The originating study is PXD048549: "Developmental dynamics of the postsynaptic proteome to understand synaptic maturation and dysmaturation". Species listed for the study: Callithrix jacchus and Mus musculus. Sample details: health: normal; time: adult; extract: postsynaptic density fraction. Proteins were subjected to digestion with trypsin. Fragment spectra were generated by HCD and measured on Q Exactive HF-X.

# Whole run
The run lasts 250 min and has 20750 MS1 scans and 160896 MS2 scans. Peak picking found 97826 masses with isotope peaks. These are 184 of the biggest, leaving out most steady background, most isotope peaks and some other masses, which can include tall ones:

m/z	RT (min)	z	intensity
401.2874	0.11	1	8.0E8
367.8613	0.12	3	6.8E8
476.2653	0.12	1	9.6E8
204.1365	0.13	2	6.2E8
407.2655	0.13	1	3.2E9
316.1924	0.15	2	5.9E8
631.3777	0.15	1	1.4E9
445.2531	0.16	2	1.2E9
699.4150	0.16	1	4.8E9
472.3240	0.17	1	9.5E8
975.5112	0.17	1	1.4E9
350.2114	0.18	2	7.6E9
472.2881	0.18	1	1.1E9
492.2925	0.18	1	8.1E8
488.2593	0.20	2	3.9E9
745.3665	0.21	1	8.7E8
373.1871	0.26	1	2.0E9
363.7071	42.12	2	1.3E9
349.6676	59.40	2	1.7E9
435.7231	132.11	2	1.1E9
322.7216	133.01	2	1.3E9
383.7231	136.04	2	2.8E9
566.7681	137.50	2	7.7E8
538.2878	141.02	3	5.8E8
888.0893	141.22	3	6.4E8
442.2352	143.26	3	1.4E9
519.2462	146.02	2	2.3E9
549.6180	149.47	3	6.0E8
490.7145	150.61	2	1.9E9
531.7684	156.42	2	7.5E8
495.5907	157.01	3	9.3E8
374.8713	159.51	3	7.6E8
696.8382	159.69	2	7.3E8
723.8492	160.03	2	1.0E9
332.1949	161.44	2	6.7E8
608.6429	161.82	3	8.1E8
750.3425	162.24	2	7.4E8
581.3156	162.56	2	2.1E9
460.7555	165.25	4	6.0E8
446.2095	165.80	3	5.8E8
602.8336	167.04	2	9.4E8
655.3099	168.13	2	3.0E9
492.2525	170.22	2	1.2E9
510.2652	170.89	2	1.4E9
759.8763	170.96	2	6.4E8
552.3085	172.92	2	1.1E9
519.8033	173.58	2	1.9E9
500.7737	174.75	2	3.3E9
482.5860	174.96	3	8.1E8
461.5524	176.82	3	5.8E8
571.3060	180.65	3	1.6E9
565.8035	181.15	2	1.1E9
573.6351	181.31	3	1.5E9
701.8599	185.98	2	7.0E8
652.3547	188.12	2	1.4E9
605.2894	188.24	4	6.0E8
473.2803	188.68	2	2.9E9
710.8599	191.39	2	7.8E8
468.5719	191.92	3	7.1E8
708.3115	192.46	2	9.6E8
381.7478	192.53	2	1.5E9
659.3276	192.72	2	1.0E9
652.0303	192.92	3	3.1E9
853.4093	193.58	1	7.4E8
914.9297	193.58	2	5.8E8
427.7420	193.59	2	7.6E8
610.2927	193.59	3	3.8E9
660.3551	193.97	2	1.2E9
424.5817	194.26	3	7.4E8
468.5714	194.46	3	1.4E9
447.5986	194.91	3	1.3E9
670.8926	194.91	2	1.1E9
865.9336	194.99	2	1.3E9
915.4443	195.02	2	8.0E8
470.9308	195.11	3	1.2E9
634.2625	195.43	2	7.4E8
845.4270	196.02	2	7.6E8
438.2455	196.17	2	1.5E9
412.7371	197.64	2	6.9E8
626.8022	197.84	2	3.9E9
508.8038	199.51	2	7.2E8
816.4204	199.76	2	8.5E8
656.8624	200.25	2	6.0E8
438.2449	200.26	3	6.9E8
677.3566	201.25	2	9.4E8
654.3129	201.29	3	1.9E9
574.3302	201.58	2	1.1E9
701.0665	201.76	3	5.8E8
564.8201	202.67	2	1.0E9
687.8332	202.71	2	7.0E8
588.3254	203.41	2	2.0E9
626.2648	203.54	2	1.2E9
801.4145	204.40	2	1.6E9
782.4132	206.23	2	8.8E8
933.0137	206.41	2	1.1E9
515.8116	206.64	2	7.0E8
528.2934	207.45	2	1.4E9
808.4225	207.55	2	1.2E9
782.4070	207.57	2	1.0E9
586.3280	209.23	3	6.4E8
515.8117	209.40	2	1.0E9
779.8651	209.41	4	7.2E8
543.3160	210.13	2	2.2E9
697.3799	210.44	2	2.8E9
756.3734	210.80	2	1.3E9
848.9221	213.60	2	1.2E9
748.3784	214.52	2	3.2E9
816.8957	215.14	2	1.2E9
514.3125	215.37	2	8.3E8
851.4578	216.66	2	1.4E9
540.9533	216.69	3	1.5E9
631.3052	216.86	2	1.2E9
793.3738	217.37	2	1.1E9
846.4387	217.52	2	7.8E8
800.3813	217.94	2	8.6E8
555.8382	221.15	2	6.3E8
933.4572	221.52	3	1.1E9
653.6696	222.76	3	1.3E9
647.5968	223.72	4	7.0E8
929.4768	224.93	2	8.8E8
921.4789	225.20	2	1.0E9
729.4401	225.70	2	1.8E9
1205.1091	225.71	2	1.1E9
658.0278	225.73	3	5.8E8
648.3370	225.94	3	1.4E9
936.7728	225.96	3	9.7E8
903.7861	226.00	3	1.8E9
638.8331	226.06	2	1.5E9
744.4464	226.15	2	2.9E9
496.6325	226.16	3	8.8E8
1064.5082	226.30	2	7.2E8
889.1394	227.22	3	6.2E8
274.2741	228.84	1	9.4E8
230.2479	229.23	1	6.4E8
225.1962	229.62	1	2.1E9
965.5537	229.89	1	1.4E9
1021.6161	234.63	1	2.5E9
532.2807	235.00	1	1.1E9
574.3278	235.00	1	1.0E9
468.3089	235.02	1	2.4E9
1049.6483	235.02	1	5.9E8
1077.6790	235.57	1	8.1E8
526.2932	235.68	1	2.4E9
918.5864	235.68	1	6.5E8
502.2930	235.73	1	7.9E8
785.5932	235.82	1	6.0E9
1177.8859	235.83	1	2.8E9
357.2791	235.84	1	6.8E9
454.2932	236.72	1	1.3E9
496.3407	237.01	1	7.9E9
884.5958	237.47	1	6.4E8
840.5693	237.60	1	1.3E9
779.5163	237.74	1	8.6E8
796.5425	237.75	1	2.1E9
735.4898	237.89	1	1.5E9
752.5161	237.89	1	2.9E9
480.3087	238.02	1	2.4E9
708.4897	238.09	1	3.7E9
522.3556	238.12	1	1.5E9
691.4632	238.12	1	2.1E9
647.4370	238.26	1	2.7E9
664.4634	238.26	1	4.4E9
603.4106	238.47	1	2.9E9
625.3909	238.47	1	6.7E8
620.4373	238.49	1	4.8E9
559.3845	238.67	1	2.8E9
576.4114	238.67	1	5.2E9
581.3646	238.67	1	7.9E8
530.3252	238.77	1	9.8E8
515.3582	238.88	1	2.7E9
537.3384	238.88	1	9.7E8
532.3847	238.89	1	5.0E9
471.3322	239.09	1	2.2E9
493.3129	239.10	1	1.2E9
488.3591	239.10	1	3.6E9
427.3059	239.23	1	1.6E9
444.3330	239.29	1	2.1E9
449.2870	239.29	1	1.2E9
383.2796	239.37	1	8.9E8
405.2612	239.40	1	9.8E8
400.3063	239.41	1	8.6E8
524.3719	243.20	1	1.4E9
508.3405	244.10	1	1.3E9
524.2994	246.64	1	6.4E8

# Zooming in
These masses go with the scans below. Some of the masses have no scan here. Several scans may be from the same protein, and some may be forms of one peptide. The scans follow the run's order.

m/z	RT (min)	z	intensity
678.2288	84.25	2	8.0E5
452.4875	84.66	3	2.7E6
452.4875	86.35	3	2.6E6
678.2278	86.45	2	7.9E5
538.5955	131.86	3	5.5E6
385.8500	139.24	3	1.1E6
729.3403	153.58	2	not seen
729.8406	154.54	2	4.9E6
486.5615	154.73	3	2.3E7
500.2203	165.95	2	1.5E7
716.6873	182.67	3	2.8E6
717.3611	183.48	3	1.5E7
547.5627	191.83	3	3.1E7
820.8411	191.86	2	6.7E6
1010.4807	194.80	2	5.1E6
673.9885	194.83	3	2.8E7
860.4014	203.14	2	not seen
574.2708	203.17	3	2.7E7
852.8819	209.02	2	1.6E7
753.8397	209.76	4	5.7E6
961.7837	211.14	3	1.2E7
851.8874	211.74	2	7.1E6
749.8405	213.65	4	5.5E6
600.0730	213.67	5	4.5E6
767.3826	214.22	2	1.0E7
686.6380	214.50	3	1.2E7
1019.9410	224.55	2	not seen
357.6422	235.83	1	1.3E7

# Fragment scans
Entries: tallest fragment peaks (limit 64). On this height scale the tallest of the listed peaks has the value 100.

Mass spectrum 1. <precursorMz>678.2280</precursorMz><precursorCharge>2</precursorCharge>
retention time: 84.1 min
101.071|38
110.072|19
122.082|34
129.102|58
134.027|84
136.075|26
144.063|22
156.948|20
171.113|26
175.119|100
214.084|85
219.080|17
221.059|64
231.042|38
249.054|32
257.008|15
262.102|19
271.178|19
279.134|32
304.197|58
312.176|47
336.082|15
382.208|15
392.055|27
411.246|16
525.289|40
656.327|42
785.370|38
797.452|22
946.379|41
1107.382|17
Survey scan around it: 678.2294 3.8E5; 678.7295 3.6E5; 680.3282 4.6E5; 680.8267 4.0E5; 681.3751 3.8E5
Suggested sequence: C(+58.01)SC(+58.01)C(+58.01)EMNVHR, almost certain, 99%
From: Protein kinase C (PRKCG, U3ENS3)
Fragment annotation:
y1	175.119
a1	134.027
a2	221.059
y2	312.176
y5	656.327
y7	946.379
y4	525.289
y6	785.370
b2-H2O	231.042
b2	249.054
b3-H2O	392.055
Imm-H	110.072
y8	1107.382
y3	411.246

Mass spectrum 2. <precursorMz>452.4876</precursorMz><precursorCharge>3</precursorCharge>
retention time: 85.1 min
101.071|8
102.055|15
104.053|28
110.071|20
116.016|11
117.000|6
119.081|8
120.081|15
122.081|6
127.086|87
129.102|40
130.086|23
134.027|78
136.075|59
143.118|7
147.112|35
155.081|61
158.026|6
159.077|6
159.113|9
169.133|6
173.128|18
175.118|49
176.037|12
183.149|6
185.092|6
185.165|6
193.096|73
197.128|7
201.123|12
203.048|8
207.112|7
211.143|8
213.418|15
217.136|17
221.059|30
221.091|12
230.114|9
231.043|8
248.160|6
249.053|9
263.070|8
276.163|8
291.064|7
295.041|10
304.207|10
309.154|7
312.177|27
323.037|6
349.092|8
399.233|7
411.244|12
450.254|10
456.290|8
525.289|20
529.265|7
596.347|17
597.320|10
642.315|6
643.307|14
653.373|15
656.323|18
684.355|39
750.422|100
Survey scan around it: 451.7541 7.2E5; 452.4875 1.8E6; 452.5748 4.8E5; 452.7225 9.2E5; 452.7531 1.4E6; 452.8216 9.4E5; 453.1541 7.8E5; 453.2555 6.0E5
Same neutral mass as scan 1, in a different charge state. Shared peaks include that scan's b2, y1, y2, y3, y4 and y5.
Suggested sequence: C(+58.01)SC(+58.01)C(+58.01)EMNVHR, almost certain, 99%
From: Protein kinase C (PRKCG, U3ENS3)
Fragment annotation:
a1	134.027
y1	175.118
a2	221.059
Imm-M	104.053
y2	312.177
Imm-H	110.071
y4	525.289
y5	656.323
Imm-E	102.055
y3	411.244
b2	249.053
b2-H2O	231.043
Likely interfering peptide: GPPGPPGGLR (2+), giving b2 155.081, b4 309.154, y6 596.347, y7 653.373, y8 750.422

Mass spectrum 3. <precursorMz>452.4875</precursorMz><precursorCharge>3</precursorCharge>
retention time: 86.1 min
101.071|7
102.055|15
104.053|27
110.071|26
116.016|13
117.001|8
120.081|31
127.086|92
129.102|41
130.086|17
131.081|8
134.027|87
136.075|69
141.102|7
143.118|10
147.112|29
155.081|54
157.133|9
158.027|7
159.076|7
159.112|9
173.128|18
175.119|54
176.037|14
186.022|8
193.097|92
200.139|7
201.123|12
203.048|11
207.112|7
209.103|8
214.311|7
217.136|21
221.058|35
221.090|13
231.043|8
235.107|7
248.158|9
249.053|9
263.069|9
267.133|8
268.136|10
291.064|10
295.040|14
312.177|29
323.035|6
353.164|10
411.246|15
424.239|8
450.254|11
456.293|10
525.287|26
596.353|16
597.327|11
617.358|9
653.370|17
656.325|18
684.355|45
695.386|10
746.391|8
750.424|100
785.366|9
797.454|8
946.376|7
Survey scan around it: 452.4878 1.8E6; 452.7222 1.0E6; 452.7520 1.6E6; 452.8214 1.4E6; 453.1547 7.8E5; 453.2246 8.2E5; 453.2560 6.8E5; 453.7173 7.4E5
Same precursor as scan 2. The peaks in common include that scan's b2, y1, y2, y3, y4 and y5.
Suggested sequence: C(+58.01)SC(+58.01)C(+58.01)EMNVHR, almost certain, 99%
From: Protein kinase C (PRKCG, U3ENS3)
Fragment annotation:
a1	134.027
y1	175.119
a2	221.058
y2	312.177
Imm-M	104.053
Imm-H	110.071
y4	525.287
y5	656.325
y3	411.246
Imm-E	102.055
b2	249.053
y6	785.366
b2-H2O	231.043
y7	946.376

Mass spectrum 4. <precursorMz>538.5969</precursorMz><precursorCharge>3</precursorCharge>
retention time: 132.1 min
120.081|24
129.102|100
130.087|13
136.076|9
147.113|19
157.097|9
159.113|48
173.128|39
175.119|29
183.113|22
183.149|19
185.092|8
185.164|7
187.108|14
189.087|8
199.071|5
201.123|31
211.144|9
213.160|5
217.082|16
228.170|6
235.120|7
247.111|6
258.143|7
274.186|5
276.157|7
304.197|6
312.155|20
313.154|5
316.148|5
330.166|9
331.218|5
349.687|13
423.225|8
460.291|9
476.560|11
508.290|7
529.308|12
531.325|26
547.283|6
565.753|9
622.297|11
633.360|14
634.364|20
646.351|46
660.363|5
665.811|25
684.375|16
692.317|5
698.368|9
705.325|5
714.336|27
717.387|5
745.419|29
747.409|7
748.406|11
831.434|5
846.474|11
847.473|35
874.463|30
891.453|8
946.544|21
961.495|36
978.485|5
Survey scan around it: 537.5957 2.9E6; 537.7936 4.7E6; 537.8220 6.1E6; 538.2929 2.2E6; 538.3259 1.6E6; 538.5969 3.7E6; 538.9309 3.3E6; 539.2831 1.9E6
Suggested sequence: SVPSLC(+58.01)GVDHTERR, almost certain, 99%
From: Protein kinase C (PRKCG, U3ENS3)
Fragment annotation:
a2	159.113
y1	175.119
y12 2+	714.336
y11 2+	665.811
b2	187.108
y5 2+	349.687
y10 2+	622.297
y12 3+	476.560
y9 2+	565.753
y5	698.368
y2	331.218
y12-H2O 2+	705.325
Likely interfering peptide: ISEVDASVVR (2+), giving b2 201.123, y2 274.186, b3 330.166, y5 531.325, y6 646.351, y7 745.419, y8 874.463, y9 961.495

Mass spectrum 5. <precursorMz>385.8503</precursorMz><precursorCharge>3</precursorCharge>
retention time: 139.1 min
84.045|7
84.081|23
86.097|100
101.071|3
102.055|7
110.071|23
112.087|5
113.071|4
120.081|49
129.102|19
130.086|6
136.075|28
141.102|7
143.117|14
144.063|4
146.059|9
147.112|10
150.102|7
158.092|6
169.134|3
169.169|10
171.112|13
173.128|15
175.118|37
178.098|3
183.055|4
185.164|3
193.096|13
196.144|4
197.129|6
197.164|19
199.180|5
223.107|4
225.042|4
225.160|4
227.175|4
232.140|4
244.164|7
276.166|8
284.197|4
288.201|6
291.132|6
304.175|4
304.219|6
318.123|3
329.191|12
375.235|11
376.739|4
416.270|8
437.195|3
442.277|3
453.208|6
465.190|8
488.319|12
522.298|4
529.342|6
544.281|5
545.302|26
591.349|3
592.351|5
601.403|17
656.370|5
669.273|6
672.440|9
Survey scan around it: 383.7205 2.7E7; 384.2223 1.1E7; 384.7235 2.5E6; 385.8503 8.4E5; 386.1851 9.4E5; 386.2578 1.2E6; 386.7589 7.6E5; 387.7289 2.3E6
Suggested sequence: RC(+58.01)FFGASPGR, almost certain, 99%
From: Protein kinase C (PRKCG, U3ENS3)
Fragment annotation:
Imm-F	120.081
y1	175.118
y3	329.191
b3	465.190
b5	669.273
y1-NH3	158.092
Imm-R-NH3	112.087
y6	544.281
y2	232.140
b2	318.123
a3	437.195

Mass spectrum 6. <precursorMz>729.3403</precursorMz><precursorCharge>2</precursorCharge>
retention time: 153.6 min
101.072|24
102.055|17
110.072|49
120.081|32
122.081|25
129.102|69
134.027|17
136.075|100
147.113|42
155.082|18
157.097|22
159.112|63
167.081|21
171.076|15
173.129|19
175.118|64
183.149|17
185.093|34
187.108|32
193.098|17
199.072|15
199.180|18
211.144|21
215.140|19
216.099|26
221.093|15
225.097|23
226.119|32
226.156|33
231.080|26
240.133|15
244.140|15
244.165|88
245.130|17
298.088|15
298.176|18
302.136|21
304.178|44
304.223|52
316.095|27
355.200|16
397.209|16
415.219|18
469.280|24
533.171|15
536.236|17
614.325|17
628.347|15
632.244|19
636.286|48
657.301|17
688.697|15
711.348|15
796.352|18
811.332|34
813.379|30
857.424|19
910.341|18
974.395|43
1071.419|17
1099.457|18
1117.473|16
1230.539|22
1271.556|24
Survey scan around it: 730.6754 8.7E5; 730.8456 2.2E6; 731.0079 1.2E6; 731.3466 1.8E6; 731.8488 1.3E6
Compared with scan 4, this peptide measures about 156.10 Da lighter. Shared peaks include that scan's b2 and y1. Moved by the same mass, divided by the ion's charge: that scan's y12 2+ to 636.286 (y11 2+ here).
Suggested sequence: SVPSLC(+58.01)GVDHTER, highly likely, 90%
From: Protein kinase C (PRKCG, U3ENS3)
Fragment annotation:
y1	175.118
a2	159.112
Imm-H	110.072
y11 2+	636.286
y8	974.395
b2	187.108
y7	813.379
y11	1271.556
int. PSL	298.176
y7-NH3	796.352
y5	657.301
Imm-E	102.055

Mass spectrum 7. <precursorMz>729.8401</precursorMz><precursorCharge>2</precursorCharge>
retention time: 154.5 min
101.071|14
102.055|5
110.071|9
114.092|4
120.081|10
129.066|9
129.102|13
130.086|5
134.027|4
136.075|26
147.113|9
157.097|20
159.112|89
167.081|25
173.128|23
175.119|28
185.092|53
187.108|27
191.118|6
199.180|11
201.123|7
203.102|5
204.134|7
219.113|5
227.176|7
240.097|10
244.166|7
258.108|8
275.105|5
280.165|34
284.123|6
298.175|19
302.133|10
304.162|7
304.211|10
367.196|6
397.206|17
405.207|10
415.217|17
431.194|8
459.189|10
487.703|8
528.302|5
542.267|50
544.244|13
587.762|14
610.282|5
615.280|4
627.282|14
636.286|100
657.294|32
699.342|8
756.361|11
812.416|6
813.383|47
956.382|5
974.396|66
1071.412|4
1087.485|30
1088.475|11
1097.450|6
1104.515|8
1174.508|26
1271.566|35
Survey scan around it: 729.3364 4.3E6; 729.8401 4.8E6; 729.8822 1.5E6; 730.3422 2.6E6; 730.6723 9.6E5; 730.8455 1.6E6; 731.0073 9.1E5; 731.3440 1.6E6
Suggested sequence: SVPSLC(+58.01)GVDHTER as its M+1 isotope, almost certain, 99%
From: Protein kinase C (PRKCG, U3ENS3)
Fragment annotation:
y11 2+	636.286
a2	159.112
y8	974.396
int. PS	185.092
y4	542.267
y7	813.383
y11	1271.566
int. PSL-H2O	280.165
y5	657.294
y9	1087.485
y1	175.119
b2	187.108
y10	1174.508
int. PS-H2O	167.081
int. SL-CO	173.128
int. GV	157.097
int. PSL	298.175
y10 2+	587.762
b6-H2O	627.282
y9 2+	544.244
int. GV-CO	129.102
y6	756.361
y3	405.207
int. PSLC(+58.01)	459.189
Imm-H	110.071
y8 2+	487.703
int. LC(+58.01)GV	431.194
y2	304.162
int. SL	201.123
int. LC(+58.01)	275.105
Imm-E	102.055
y8-H2O	956.382
int. PSLC(+58.01)GV	615.280

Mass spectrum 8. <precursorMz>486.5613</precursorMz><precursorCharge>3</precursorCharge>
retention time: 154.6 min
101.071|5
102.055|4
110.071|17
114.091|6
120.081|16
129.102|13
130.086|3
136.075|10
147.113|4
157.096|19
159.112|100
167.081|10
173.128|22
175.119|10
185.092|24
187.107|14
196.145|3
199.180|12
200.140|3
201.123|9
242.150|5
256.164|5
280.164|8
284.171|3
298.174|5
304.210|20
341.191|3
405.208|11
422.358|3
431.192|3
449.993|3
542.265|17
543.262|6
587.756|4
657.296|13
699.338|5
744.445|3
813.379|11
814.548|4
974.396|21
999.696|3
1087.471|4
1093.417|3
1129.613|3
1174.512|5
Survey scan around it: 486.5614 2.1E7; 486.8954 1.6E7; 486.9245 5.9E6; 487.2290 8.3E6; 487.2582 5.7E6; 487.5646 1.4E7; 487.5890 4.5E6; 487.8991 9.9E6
Same neutral mass as scan 6, at another charge. The peaks in common include that scan's b2, y1, y5, y7 and y8.
Suggested sequence: SVPSLC(+58.01)GVDHTER, almost certain, 99%
From: Protein kinase C (PRKCG, U3ENS3)
Fragment annotation:
a2	159.112
int. PS	185.092
int. SL-CO	173.128
y8	974.396
int. GV	157.096
y4	542.265
Imm-H	110.071
b2	187.107
int. GV-CO	129.102
y5	657.296
y3	405.208
y7	813.379
y1	175.119
int. PS-H2O	167.081
int. SL	201.123
int. PSL-H2O	280.164
y10	1174.512
int. PSL	298.174
a3	256.164
y10 2+	587.756
y9	1087.471
Imm-E	102.055
int. LC(+58.01)GV	431.192

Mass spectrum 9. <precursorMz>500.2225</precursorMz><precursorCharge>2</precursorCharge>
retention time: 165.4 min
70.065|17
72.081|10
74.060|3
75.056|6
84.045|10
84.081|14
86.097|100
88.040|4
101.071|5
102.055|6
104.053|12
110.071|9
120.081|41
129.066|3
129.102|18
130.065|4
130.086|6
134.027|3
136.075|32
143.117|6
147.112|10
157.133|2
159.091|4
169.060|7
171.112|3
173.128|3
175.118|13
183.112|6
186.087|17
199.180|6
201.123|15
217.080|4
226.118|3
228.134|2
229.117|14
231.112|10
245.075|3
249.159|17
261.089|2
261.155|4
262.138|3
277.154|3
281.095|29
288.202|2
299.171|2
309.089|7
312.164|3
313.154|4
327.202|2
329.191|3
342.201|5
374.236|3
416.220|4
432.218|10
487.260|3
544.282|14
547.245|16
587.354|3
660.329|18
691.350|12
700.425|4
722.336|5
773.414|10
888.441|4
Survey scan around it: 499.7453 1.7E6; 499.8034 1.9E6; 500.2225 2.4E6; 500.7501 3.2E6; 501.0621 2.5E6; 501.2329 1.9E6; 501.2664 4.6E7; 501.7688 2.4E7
Compared with scan 5, the neutral mass is about 156.10 Da lighter. Shared peaks include that scan's y1, y3 and y6. Moved by the same mass: scan 5's b3 to 309.089 (b2 here).
Suggested sequence: C(+58.01)FFGASPGR, almost certain, 99%
From: Protein kinase C (PRKCG, U3ENS3)
Fragment annotation:
Imm-F	120.081
a2	281.095
Imm-P	70.065
y6	544.282
y1	175.118
y7	691.350
b2	309.089
y4	416.220
a1	134.027
y3	329.191
y3-NH3	312.164
y5	487.260

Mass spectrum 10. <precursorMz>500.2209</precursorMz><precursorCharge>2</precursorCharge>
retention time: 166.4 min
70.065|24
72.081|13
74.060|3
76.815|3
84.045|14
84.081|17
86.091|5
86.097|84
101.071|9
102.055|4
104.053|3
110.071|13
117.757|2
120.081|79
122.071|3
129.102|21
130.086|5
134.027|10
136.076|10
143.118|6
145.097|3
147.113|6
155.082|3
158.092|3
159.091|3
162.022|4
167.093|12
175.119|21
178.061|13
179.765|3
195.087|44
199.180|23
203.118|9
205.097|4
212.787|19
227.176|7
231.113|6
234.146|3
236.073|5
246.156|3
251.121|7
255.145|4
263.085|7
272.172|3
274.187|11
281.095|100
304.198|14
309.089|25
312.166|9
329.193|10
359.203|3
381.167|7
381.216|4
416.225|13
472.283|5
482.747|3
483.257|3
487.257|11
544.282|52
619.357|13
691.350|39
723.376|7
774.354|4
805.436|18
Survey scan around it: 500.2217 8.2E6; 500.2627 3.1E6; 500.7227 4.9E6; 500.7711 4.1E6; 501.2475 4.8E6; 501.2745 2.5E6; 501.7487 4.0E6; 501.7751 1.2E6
The same precursor as scan 9. The peaks in common include that scan's b2, y1, y3, y4, y5, y6 and y7.
Suggested sequence: C(+58.01)FFGASPGR, almost certain, 98%
From: Protein kinase C (PRKCG, U3ENS3)
Fragment annotation:
a2	281.095
Imm-F	120.081
y6	544.282
y7	691.350
b2	309.089
Imm-P	70.065
y1	175.119
y4	416.225
y5	487.257
a1	134.027
y3	329.193
y3-NH3	312.166
int. FG	205.097
y1-NH3	158.092
int. PG	155.082

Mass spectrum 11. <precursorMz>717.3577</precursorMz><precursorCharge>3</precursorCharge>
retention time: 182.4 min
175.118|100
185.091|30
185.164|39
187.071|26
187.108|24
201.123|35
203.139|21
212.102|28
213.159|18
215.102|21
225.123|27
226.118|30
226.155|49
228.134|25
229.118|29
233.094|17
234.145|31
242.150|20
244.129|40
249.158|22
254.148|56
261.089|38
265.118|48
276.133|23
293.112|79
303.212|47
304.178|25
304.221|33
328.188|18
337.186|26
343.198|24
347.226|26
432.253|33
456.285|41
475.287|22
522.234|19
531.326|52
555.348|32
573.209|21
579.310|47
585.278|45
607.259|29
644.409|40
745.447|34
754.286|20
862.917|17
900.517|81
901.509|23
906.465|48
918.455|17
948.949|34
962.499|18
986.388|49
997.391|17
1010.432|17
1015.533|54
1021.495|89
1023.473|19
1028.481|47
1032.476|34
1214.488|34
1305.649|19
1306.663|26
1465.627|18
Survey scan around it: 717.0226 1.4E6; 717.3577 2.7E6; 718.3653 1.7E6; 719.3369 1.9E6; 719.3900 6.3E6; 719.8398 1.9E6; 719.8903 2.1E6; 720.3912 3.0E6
Suggested sequence: KDVIVQDDDVDC(+58.01)TLVEKR as its M+2 isotope, almost certain, 99%
From: Protein kinase C (PRKCG, U3ENS3)
Fragment annotation:
y1	175.118
y8	1021.495
y4	531.326
y7	906.465
y2	303.212
b9	1028.481
b4	456.285
y5	644.409
b2	244.129
y6	745.447
y3	432.253
b5	555.348
b2-H2O	226.118
b3	343.198
int. DVI	328.188
y12	1465.627

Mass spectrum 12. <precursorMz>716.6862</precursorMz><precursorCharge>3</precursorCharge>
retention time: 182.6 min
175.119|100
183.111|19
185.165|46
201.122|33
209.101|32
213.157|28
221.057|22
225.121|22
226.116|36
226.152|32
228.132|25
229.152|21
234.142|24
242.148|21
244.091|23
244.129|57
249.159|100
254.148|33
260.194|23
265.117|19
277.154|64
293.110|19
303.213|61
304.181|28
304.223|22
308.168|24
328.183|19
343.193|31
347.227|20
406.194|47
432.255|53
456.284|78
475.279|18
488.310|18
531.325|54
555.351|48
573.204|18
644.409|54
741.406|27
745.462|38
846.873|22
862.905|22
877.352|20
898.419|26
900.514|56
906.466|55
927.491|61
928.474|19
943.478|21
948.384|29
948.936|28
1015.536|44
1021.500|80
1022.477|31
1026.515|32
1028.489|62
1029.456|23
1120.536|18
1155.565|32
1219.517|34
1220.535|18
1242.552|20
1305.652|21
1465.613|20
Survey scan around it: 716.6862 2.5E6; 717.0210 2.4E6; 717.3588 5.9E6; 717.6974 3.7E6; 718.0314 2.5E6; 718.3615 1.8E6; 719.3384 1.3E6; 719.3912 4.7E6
Suggested sequence: KDVIVQDDDVDC(+58.01)TLVEKR, almost certain, 99%
From: Protein kinase C (PRKCG, U3ENS3)
Fragment annotation:
y1	175.119
y8	1021.500
b4	456.284
b9	1028.489
y2	303.213
b2	244.129
y7	906.466
y4	531.325
y5	644.409
y3	432.255
b5	555.351
y6	745.462
b2-H2O	226.116
b3	343.193

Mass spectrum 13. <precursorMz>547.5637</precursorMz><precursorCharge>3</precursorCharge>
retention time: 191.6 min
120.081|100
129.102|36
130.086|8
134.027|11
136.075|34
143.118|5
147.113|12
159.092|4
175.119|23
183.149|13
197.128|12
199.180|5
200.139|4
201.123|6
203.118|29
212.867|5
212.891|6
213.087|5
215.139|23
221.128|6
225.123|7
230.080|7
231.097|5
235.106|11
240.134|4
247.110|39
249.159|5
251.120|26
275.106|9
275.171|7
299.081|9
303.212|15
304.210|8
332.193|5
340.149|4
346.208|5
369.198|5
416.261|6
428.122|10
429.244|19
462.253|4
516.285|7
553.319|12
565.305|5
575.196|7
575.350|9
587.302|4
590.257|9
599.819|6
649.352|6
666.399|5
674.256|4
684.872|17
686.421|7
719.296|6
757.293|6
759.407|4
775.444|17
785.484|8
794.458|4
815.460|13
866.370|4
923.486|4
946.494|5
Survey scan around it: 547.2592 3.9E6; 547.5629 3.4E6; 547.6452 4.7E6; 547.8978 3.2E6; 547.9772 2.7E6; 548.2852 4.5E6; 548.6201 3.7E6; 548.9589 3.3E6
Suggested sequence: C(+58.01)HEFVTFEC(+58.01)PGAGK, almost certain, 99%
From: Protein kinase C (PRKCG, U3ENS3)
Fragment annotation:
Imm-F	120.081
y1-H2O	129.102
y5	429.244
y1	147.113
a1	134.027
b3	428.122
b2	299.081
y6	590.257
y1-NH3	130.086
b4	575.196
y3	275.171
b6-H2O	757.293
y7	719.296
y4	332.193
y8	866.370
b5	674.256

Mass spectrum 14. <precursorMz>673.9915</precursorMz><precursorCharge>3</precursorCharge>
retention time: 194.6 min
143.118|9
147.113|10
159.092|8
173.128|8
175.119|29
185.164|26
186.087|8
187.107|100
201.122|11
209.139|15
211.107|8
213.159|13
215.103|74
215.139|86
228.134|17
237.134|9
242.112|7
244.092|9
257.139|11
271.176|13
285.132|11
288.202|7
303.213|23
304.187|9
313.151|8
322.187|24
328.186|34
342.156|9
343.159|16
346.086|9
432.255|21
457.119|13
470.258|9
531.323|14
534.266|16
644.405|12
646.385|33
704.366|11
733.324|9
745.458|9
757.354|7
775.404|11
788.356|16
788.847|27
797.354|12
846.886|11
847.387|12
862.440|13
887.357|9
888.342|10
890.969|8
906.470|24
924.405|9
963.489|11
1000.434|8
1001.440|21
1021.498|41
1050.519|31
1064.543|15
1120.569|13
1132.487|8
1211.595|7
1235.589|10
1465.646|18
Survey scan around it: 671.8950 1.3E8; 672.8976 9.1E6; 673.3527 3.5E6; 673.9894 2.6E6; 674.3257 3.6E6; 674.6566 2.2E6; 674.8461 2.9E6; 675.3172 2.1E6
Against scan 12, the neutral mass is about 128.08 Da lighter. Recurring here: that scan's y1, y2, y3, y4, y5, y6, y7 and y8. Shifted by that mass: scan 12's b3 to 215.103 (b2 here).
Suggested sequence: DVIVQDDDVDC(+58.01)TLVEKR, almost certain, 99%
From: Protein kinase C (PRKCG, U3ENS3)
Fragment annotation:
a2	187.107
int. TL	215.139
b2	215.103
y8	1021.498
b3	328.186
y1	175.119
y13-NH3 2+	788.847
int. VI-CO	185.164
y7	906.470
y2	303.213
y3	432.255
y12	1465.646
int. VQ	228.134
int. VQD	343.159
y13-H2O 2+	788.356
y4	531.323
y9	1120.569
int. VI	213.159
y14 2+ M+1	847.387
y5	644.405
y13 2+	797.354
y14 2+	846.886
y10	1235.589
y6	745.458
int. QD	244.092
int. DDD	346.086
y12 2+	733.324

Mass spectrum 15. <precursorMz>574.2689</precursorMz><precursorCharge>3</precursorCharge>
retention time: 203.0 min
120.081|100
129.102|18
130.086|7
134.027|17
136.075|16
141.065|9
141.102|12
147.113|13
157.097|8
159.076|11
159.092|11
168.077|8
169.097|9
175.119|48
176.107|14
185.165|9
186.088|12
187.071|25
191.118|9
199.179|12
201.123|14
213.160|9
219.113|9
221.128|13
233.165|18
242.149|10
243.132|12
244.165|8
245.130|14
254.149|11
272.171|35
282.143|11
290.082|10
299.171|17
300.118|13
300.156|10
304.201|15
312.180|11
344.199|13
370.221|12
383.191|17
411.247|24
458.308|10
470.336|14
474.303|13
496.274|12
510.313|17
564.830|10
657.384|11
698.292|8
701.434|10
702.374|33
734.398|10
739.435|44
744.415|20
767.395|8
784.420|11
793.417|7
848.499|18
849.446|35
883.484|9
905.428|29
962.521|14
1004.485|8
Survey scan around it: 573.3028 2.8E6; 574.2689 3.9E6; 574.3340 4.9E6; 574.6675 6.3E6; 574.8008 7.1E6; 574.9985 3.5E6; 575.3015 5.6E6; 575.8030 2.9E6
Suggested sequence: QGLQC(+58.01)QVC(+58.01)SFVVHR as its M+1 isotope, almost certain, 99%
From: Protein kinase C (PRKCG, U3ENS3)
Fragment annotation:
Imm-F	120.081
y1	175.119
y7	905.428
y3	411.247
y6	744.415
b3	299.171
y4	510.313
b2	186.088
y5	657.384
y2	312.180
b3-NH3	282.143
b6-H2O	698.292
b2-H2O	168.077

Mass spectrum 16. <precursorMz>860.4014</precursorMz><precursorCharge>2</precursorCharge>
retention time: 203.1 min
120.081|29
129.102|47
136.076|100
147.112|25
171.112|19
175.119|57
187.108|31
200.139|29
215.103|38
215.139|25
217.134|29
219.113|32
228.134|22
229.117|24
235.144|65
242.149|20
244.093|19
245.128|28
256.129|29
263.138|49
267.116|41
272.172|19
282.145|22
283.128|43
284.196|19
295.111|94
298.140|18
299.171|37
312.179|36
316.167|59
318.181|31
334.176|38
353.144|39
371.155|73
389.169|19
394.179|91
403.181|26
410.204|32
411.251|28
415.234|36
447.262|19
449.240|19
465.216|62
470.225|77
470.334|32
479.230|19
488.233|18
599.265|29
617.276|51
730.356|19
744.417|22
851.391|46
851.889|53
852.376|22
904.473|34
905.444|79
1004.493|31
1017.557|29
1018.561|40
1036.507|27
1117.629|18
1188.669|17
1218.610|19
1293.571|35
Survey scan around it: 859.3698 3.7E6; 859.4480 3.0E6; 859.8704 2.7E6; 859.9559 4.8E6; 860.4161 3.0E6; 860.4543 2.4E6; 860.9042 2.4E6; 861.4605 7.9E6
Suggested sequence: QGLQC(+58.01)QVC(+58.01)SFVVHR, almost certain, 99%
From: Protein kinase C (PRKCG, U3ENS3)
Fragment annotation:
y7	905.444
int. SFV-H2O	316.167
y1	175.119
p-NH3 2+	851.889
p-H2O 2+	851.391
int. SFV	334.176
b3	299.171
y2	312.179
y10	1293.571
b4-NH3	410.204
y8	1004.493
Imm-F	120.081
y3	411.251
b3-NH3	282.145
y6	744.417

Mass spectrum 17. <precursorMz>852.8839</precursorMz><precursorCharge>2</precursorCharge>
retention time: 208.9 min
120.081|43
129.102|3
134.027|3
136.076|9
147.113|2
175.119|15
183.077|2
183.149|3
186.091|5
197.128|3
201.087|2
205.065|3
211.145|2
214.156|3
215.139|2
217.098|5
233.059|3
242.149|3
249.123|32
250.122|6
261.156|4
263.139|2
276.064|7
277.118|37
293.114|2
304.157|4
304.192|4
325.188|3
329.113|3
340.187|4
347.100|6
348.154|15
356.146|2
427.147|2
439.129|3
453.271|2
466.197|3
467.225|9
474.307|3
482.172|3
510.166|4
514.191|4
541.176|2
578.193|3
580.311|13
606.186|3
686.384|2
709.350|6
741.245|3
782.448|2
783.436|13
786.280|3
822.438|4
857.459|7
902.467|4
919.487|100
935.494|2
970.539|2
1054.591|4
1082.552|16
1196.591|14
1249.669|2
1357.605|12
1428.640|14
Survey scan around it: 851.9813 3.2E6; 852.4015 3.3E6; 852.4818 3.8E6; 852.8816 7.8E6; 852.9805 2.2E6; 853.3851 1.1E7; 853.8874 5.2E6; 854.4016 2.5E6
Suggested sequence: FEAC(+58.01)NYPLELYER, almost certain, 99%
From: Protein kinase C (PRKCG, U3ENS3)
Fragment annotation:
y7	919.487
Imm-F	120.081
b2	277.118
a2	249.123
y8	1082.552
y1	175.119
b3	348.154
y11	1428.640
y9	1196.591
y4	580.311
y10	1357.605
y3	467.225
Imm-Y	136.076
int. C(+58.01)N	276.064
int. AC(+58.01)N	347.100
y5	709.350
int. PLE	340.187
y6	822.438
y2	304.157
int. AC(+58.01)NY	510.166
y7-NH3	902.467
int. AC(+58.01)	233.059
int. AC(+58.01)-CO	205.065
b5-NH3	606.186
int. C(+58.01)NY	439.129
int. PL-CO	183.149
b6	786.280
int. YE	293.114
int. EA	201.087
int. PLEL	453.271
int. PL	211.145
int. EA-H2O	183.077

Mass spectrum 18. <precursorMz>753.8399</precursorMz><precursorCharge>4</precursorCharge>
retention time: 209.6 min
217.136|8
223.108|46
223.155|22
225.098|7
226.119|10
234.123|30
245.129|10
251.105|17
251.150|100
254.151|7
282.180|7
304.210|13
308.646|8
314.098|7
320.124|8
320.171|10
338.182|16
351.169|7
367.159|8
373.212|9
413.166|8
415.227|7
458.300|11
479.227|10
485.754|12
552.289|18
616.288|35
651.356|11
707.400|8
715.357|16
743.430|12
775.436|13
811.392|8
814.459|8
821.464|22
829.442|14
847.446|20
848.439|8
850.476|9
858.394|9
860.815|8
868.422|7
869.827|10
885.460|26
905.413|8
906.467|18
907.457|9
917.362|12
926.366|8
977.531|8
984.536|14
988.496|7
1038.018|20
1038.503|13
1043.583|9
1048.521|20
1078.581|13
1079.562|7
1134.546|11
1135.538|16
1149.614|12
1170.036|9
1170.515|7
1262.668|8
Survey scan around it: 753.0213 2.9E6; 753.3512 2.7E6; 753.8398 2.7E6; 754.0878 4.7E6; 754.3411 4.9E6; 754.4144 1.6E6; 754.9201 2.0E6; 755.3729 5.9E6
Suggested sequence: LHSYSSPTFC(+58.01)DHC(+58.01)GSLLYGLVHQGM(+15.99)K, highly likely, 90%
From: Protein kinase C (PRKCG, U3ENS3)
Fragment annotation:
b2	251.150
y5	616.288
y8	885.460
a2	223.155
y8-CH4SO	821.464
y9	1048.521
y5-CH4SO	552.289
y6	715.357
b3	338.182
b16-H2O 2+	917.362
y6-CH4SO	651.356
b3-H2O	320.171
y4	479.227
b15 2+	869.827
y5 2+	308.646
b15-H2O 2+	860.815
b16 2+	926.366
y4-CH4SO	415.227
y3	351.169

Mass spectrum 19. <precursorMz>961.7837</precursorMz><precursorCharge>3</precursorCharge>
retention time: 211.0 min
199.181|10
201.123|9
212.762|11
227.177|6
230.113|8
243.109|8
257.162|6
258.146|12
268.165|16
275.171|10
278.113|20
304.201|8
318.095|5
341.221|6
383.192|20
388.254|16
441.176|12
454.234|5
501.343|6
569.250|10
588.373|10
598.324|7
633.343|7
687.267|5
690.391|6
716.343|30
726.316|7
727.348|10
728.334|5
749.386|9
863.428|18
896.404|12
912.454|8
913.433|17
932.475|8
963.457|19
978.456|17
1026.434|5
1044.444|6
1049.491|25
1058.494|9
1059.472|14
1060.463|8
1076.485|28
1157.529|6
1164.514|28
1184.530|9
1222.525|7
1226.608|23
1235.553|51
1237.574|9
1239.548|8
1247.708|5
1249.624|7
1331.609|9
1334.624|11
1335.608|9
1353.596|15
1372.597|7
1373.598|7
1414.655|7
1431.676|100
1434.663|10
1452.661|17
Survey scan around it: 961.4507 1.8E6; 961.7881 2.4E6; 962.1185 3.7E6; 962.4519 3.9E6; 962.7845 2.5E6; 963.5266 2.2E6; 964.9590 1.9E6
Suggested sequence: LLNQEEGEYYNVPVADADNC(+58.01)SLLQK, almost certain, 99%
From: Protein kinase C (PRKCG, U3ENS3)
Fragment annotation:
y13	1431.676
y11	1235.553
y13 2+	716.343
b9	1076.485
y10	1164.514
y9	1049.491
int. YN	278.113
int. PVAD	383.192
y7	863.428
y8	978.456
b8	913.433
b12	1452.661
y3	388.254
int. PVA	268.165
b11	1353.596
b9-NH3	1059.472
y2-NH3	258.146
b8-NH3	896.404
int. YYN	441.176
y12	1334.624
y5	588.373
y2	275.171
a2	199.181
b12-H2O	1434.663
int. SL	201.123
y6	749.386
b10	1239.548
int. NQ	243.109
b10-NH3	1222.525
y13-NH3	1414.655
b5	598.324
y4	501.343
b2	227.177
y2-H2O	257.162
b3	341.221

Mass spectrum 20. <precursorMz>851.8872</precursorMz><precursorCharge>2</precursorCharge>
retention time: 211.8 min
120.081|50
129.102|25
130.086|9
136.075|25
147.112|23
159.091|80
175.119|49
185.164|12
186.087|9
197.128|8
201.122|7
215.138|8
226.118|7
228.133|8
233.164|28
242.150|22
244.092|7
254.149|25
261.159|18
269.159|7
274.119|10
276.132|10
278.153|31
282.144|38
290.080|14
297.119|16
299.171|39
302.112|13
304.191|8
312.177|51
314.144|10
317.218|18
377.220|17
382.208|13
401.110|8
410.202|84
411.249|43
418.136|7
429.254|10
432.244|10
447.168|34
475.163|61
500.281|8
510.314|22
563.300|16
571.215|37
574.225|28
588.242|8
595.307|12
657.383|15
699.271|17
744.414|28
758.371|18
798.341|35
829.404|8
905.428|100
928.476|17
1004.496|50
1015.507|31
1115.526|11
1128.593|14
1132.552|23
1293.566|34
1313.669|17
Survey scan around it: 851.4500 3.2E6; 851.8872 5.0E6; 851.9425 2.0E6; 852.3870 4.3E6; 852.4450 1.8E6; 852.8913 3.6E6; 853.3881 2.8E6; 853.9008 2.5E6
Against scan 16, this peptide measures about 17.03 Da lighter. Recurring here: scan 16's y1, y2, y3, y6, y7, y8 and y10. Moved by the same mass: that scan's b3 to 282.144.
Suggested sequence: (-17.03)-QGLQC(+58.01)QVC(+58.01)SFVVHR, almost certain, 99%
From: Protein kinase C (PRKCG, U3ENS3)
Fragment annotation:
y7	905.428
b4	410.202
y2	312.177
y8	1004.496
Imm-F	120.081
y1	175.119
y3	411.249
int. GLQ	299.171
b3	282.144
b5	571.215
b7	798.341
y10	1293.566
y6	744.414
a3	254.149
y9	1132.552
int. LQ	242.150
y4	510.314
b6	699.271
y5	657.383
int. QC(+58.01)	290.080
a4	382.208
y9-NH3	1115.526
int. QV	228.133
int. QC(+58.01)Q	418.136

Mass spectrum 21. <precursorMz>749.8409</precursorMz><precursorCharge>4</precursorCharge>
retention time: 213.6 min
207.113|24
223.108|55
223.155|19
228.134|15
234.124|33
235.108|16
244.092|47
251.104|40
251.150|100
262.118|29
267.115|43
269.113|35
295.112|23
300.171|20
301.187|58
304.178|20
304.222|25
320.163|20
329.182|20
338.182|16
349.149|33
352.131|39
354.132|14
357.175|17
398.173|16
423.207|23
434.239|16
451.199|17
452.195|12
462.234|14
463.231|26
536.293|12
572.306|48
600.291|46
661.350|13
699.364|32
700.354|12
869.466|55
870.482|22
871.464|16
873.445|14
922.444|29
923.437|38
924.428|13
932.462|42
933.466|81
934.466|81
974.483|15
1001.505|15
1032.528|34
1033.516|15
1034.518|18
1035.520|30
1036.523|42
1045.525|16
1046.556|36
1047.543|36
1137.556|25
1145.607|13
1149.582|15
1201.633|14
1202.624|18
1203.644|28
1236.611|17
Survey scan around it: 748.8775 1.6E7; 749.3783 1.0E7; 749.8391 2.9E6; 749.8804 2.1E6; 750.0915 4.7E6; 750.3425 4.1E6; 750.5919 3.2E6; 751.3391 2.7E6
Compared with scan 18, the neutral mass is about 16.00 Da lighter. Shared peaks include scan 18's b2 and b3. Moved by the same mass: that scan's y4 to 463.231, y5 to 600.291, y6 to 699.364, y8 to 869.466, y9 to 1032.528.
Suggested sequence: LHSYSSPTFC(+58.01)DHC(+58.01)GSLLYGLVHQGMK, highly likely, 90%
From: Protein kinase C (PRKCG, U3ENS3)
Fragment annotation:
b2	251.150
y8	869.466
y5	600.291
y9	1032.528
y6	699.364
y4	463.231
a2	223.155
b3	338.182
y10	1145.607
Likely interfering peptide: MYGVLPWNSFPGK (2+), giving b2 295.112, y3 301.187, b3 352.131, b4 451.199, y8 932.462, y11 1201.633

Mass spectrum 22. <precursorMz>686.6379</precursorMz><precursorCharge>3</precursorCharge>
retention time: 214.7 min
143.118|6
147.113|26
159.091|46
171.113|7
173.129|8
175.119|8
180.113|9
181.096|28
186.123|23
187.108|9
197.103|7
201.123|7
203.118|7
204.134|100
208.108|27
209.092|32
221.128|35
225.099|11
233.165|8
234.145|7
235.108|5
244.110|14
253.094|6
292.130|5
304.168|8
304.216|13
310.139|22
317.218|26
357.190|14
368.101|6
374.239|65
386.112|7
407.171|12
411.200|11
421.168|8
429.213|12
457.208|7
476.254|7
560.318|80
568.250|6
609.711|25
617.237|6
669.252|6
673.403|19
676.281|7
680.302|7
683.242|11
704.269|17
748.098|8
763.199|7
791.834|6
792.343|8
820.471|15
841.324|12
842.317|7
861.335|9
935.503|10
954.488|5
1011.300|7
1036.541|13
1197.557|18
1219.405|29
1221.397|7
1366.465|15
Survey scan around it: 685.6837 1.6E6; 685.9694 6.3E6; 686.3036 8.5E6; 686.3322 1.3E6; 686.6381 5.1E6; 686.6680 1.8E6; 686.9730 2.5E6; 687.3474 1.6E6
Suggested sequence: QPTFC(+58.01)SHC(+58.01)TDFIWGIGK as its M+2 isotope, almost certain, 99%
From: Protein kinase C (PRKCG, U3ENS3)
Fragment annotation:
y2	204.134
y5	560.318
y4	374.239
Imm-W	159.091
b2-NH3	209.092
b10-NH3	1219.405
b2-H2O	208.108
y1	147.113
y3	317.218
b10-H2O 2+	609.711
y2-H2O	186.123
b3-NH3	310.139
y6	673.403
y10	1197.557
b6-H2O	704.269
b11-NH3	1366.465
y7	820.471
int. IWG	357.190
y9	1036.541
b7-H2O	841.324
b11-H2O 2+	683.242
int. SH	225.099
y8	935.503
y2-NH3	187.108
b14-H2O 2+	861.335
b7-H2O 2+	421.168
b4-NH3	457.208
int. C(+58.01)SH	386.112
b7-NH3	842.317
int. GI	171.113
int. SH-CO	197.103
int. GI-CO	143.118
y13 2+	791.834
b5-H2O	617.237
int. C(+58.01)SH-H2O	368.101

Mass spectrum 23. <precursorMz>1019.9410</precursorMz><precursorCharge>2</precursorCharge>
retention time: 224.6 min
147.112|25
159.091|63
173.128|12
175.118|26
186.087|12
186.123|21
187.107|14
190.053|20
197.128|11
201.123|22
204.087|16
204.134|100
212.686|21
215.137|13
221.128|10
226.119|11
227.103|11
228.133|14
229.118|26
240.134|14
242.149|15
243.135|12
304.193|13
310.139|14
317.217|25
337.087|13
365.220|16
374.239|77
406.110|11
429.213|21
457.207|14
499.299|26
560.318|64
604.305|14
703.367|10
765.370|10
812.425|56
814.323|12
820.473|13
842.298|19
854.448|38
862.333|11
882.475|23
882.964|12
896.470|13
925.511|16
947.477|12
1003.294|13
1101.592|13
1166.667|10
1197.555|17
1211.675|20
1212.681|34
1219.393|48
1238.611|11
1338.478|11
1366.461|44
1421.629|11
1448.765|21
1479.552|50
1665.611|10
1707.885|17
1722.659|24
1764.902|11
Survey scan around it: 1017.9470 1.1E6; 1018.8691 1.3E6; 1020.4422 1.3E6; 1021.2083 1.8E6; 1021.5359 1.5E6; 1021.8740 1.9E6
Suggested sequence: (-17.03)-QPTFC(+58.01)SHC(+58.01)TDFIWGIGK, almost certain, 99%
From: Protein kinase C (PRKCG, U3ENS3)
Fragment annotation:
y2	204.134
y4	374.239
y5	560.318
Imm-W	159.091
b12	1479.552
b10	1219.393
b11	1366.461
y1	147.112
y3	317.217
b14	1722.659
a4	429.213
y2-H2O	186.123
y10	1197.555
y2-NH3	187.107
b4	457.207
b3	310.139
int. GIG	228.133
y7	820.473
a11	1338.478

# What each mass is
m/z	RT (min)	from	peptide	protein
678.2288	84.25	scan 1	C(+58.01)SC(+58.01)C(+58.01)EMNVHR	PRKCG
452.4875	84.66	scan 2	C(+58.01)SC(+58.01)C(+58.01)EMNVHR	PRKCG
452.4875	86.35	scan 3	C(+58.01)SC(+58.01)C(+58.01)EMNVHR	PRKCG
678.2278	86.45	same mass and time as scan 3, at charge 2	C(+58.01)SC(+58.01)C(+58.01)EMNVHR	PRKCG
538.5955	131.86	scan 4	SVPSLC(+58.01)GVDHTERR	PRKCG
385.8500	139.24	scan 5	RC(+58.01)FFGASPGR	PRKCG
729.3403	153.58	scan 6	SVPSLC(+58.01)GVDHTER	PRKCG
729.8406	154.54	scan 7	SVPSLC(+58.01)GVDHTER as its M+1 isotope	PRKCG
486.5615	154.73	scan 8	SVPSLC(+58.01)GVDHTER	PRKCG
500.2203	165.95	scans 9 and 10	C(+58.01)FFGASPGR	PRKCG
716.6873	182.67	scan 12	KDVIVQDDDVDC(+58.01)TLVEKR	PRKCG
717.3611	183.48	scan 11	KDVIVQDDDVDC(+58.01)TLVEKR as its M+2 isotope	PRKCG
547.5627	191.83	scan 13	C(+58.01)HEFVTFEC(+58.01)PGAGK	PRKCG
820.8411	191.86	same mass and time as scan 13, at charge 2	C(+58.01)HEFVTFEC(+58.01)PGAGK	PRKCG
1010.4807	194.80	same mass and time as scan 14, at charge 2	DVIVQDDDVDC(+58.01)TLVEKR	PRKCG
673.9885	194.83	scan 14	DVIVQDDDVDC(+58.01)TLVEKR	PRKCG
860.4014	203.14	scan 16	QGLQC(+58.01)QVC(+58.01)SFVVHR	PRKCG
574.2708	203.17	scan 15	QGLQC(+58.01)QVC(+58.01)SFVVHR as its M+1 isotope	PRKCG
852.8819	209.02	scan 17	FEAC(+58.01)NYPLELYER	PRKCG
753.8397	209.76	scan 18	LHSYSSPTFC(+58.01)DHC(+58.01)GSLLYGLVHQGM(+15.99)K	PRKCG
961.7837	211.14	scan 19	LLNQEEGEYYNVPVADADNC(+58.01)SLLQK	PRKCG
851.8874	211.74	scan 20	(-17.03)-QGLQC(+58.01)QVC(+58.01)SFVVHR	PRKCG
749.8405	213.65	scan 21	LHSYSSPTFC(+58.01)DHC(+58.01)GSLLYGLVHQGMK	PRKCG
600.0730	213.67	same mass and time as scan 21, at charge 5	LHSYSSPTFC(+58.01)DHC(+58.01)GSLLYGLVHQGMK	PRKCG
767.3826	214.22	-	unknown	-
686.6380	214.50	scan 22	QPTFC(+58.01)SHC(+58.01)TDFIWGIGK as its M+2 isotope	PRKCG
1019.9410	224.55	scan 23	(-17.03)-QPTFC(+58.01)SHC(+58.01)TDFIWGIGK	PRKCG
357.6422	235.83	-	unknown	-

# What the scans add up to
- Scans 1, 2, 3, 4, 5, 6, 7, 8, 9, 10, 11, 12, 13, 14, 15, 16, 17, 18, 19, 20, 21, 22 and 23: 13 peptides of Protein kinase C (PRKCG, U3ENS3). These scans cover residues 46-76, 78-91, 106-141, 146-159, 278-315, 337-346 and 385-402 of its 698 residues.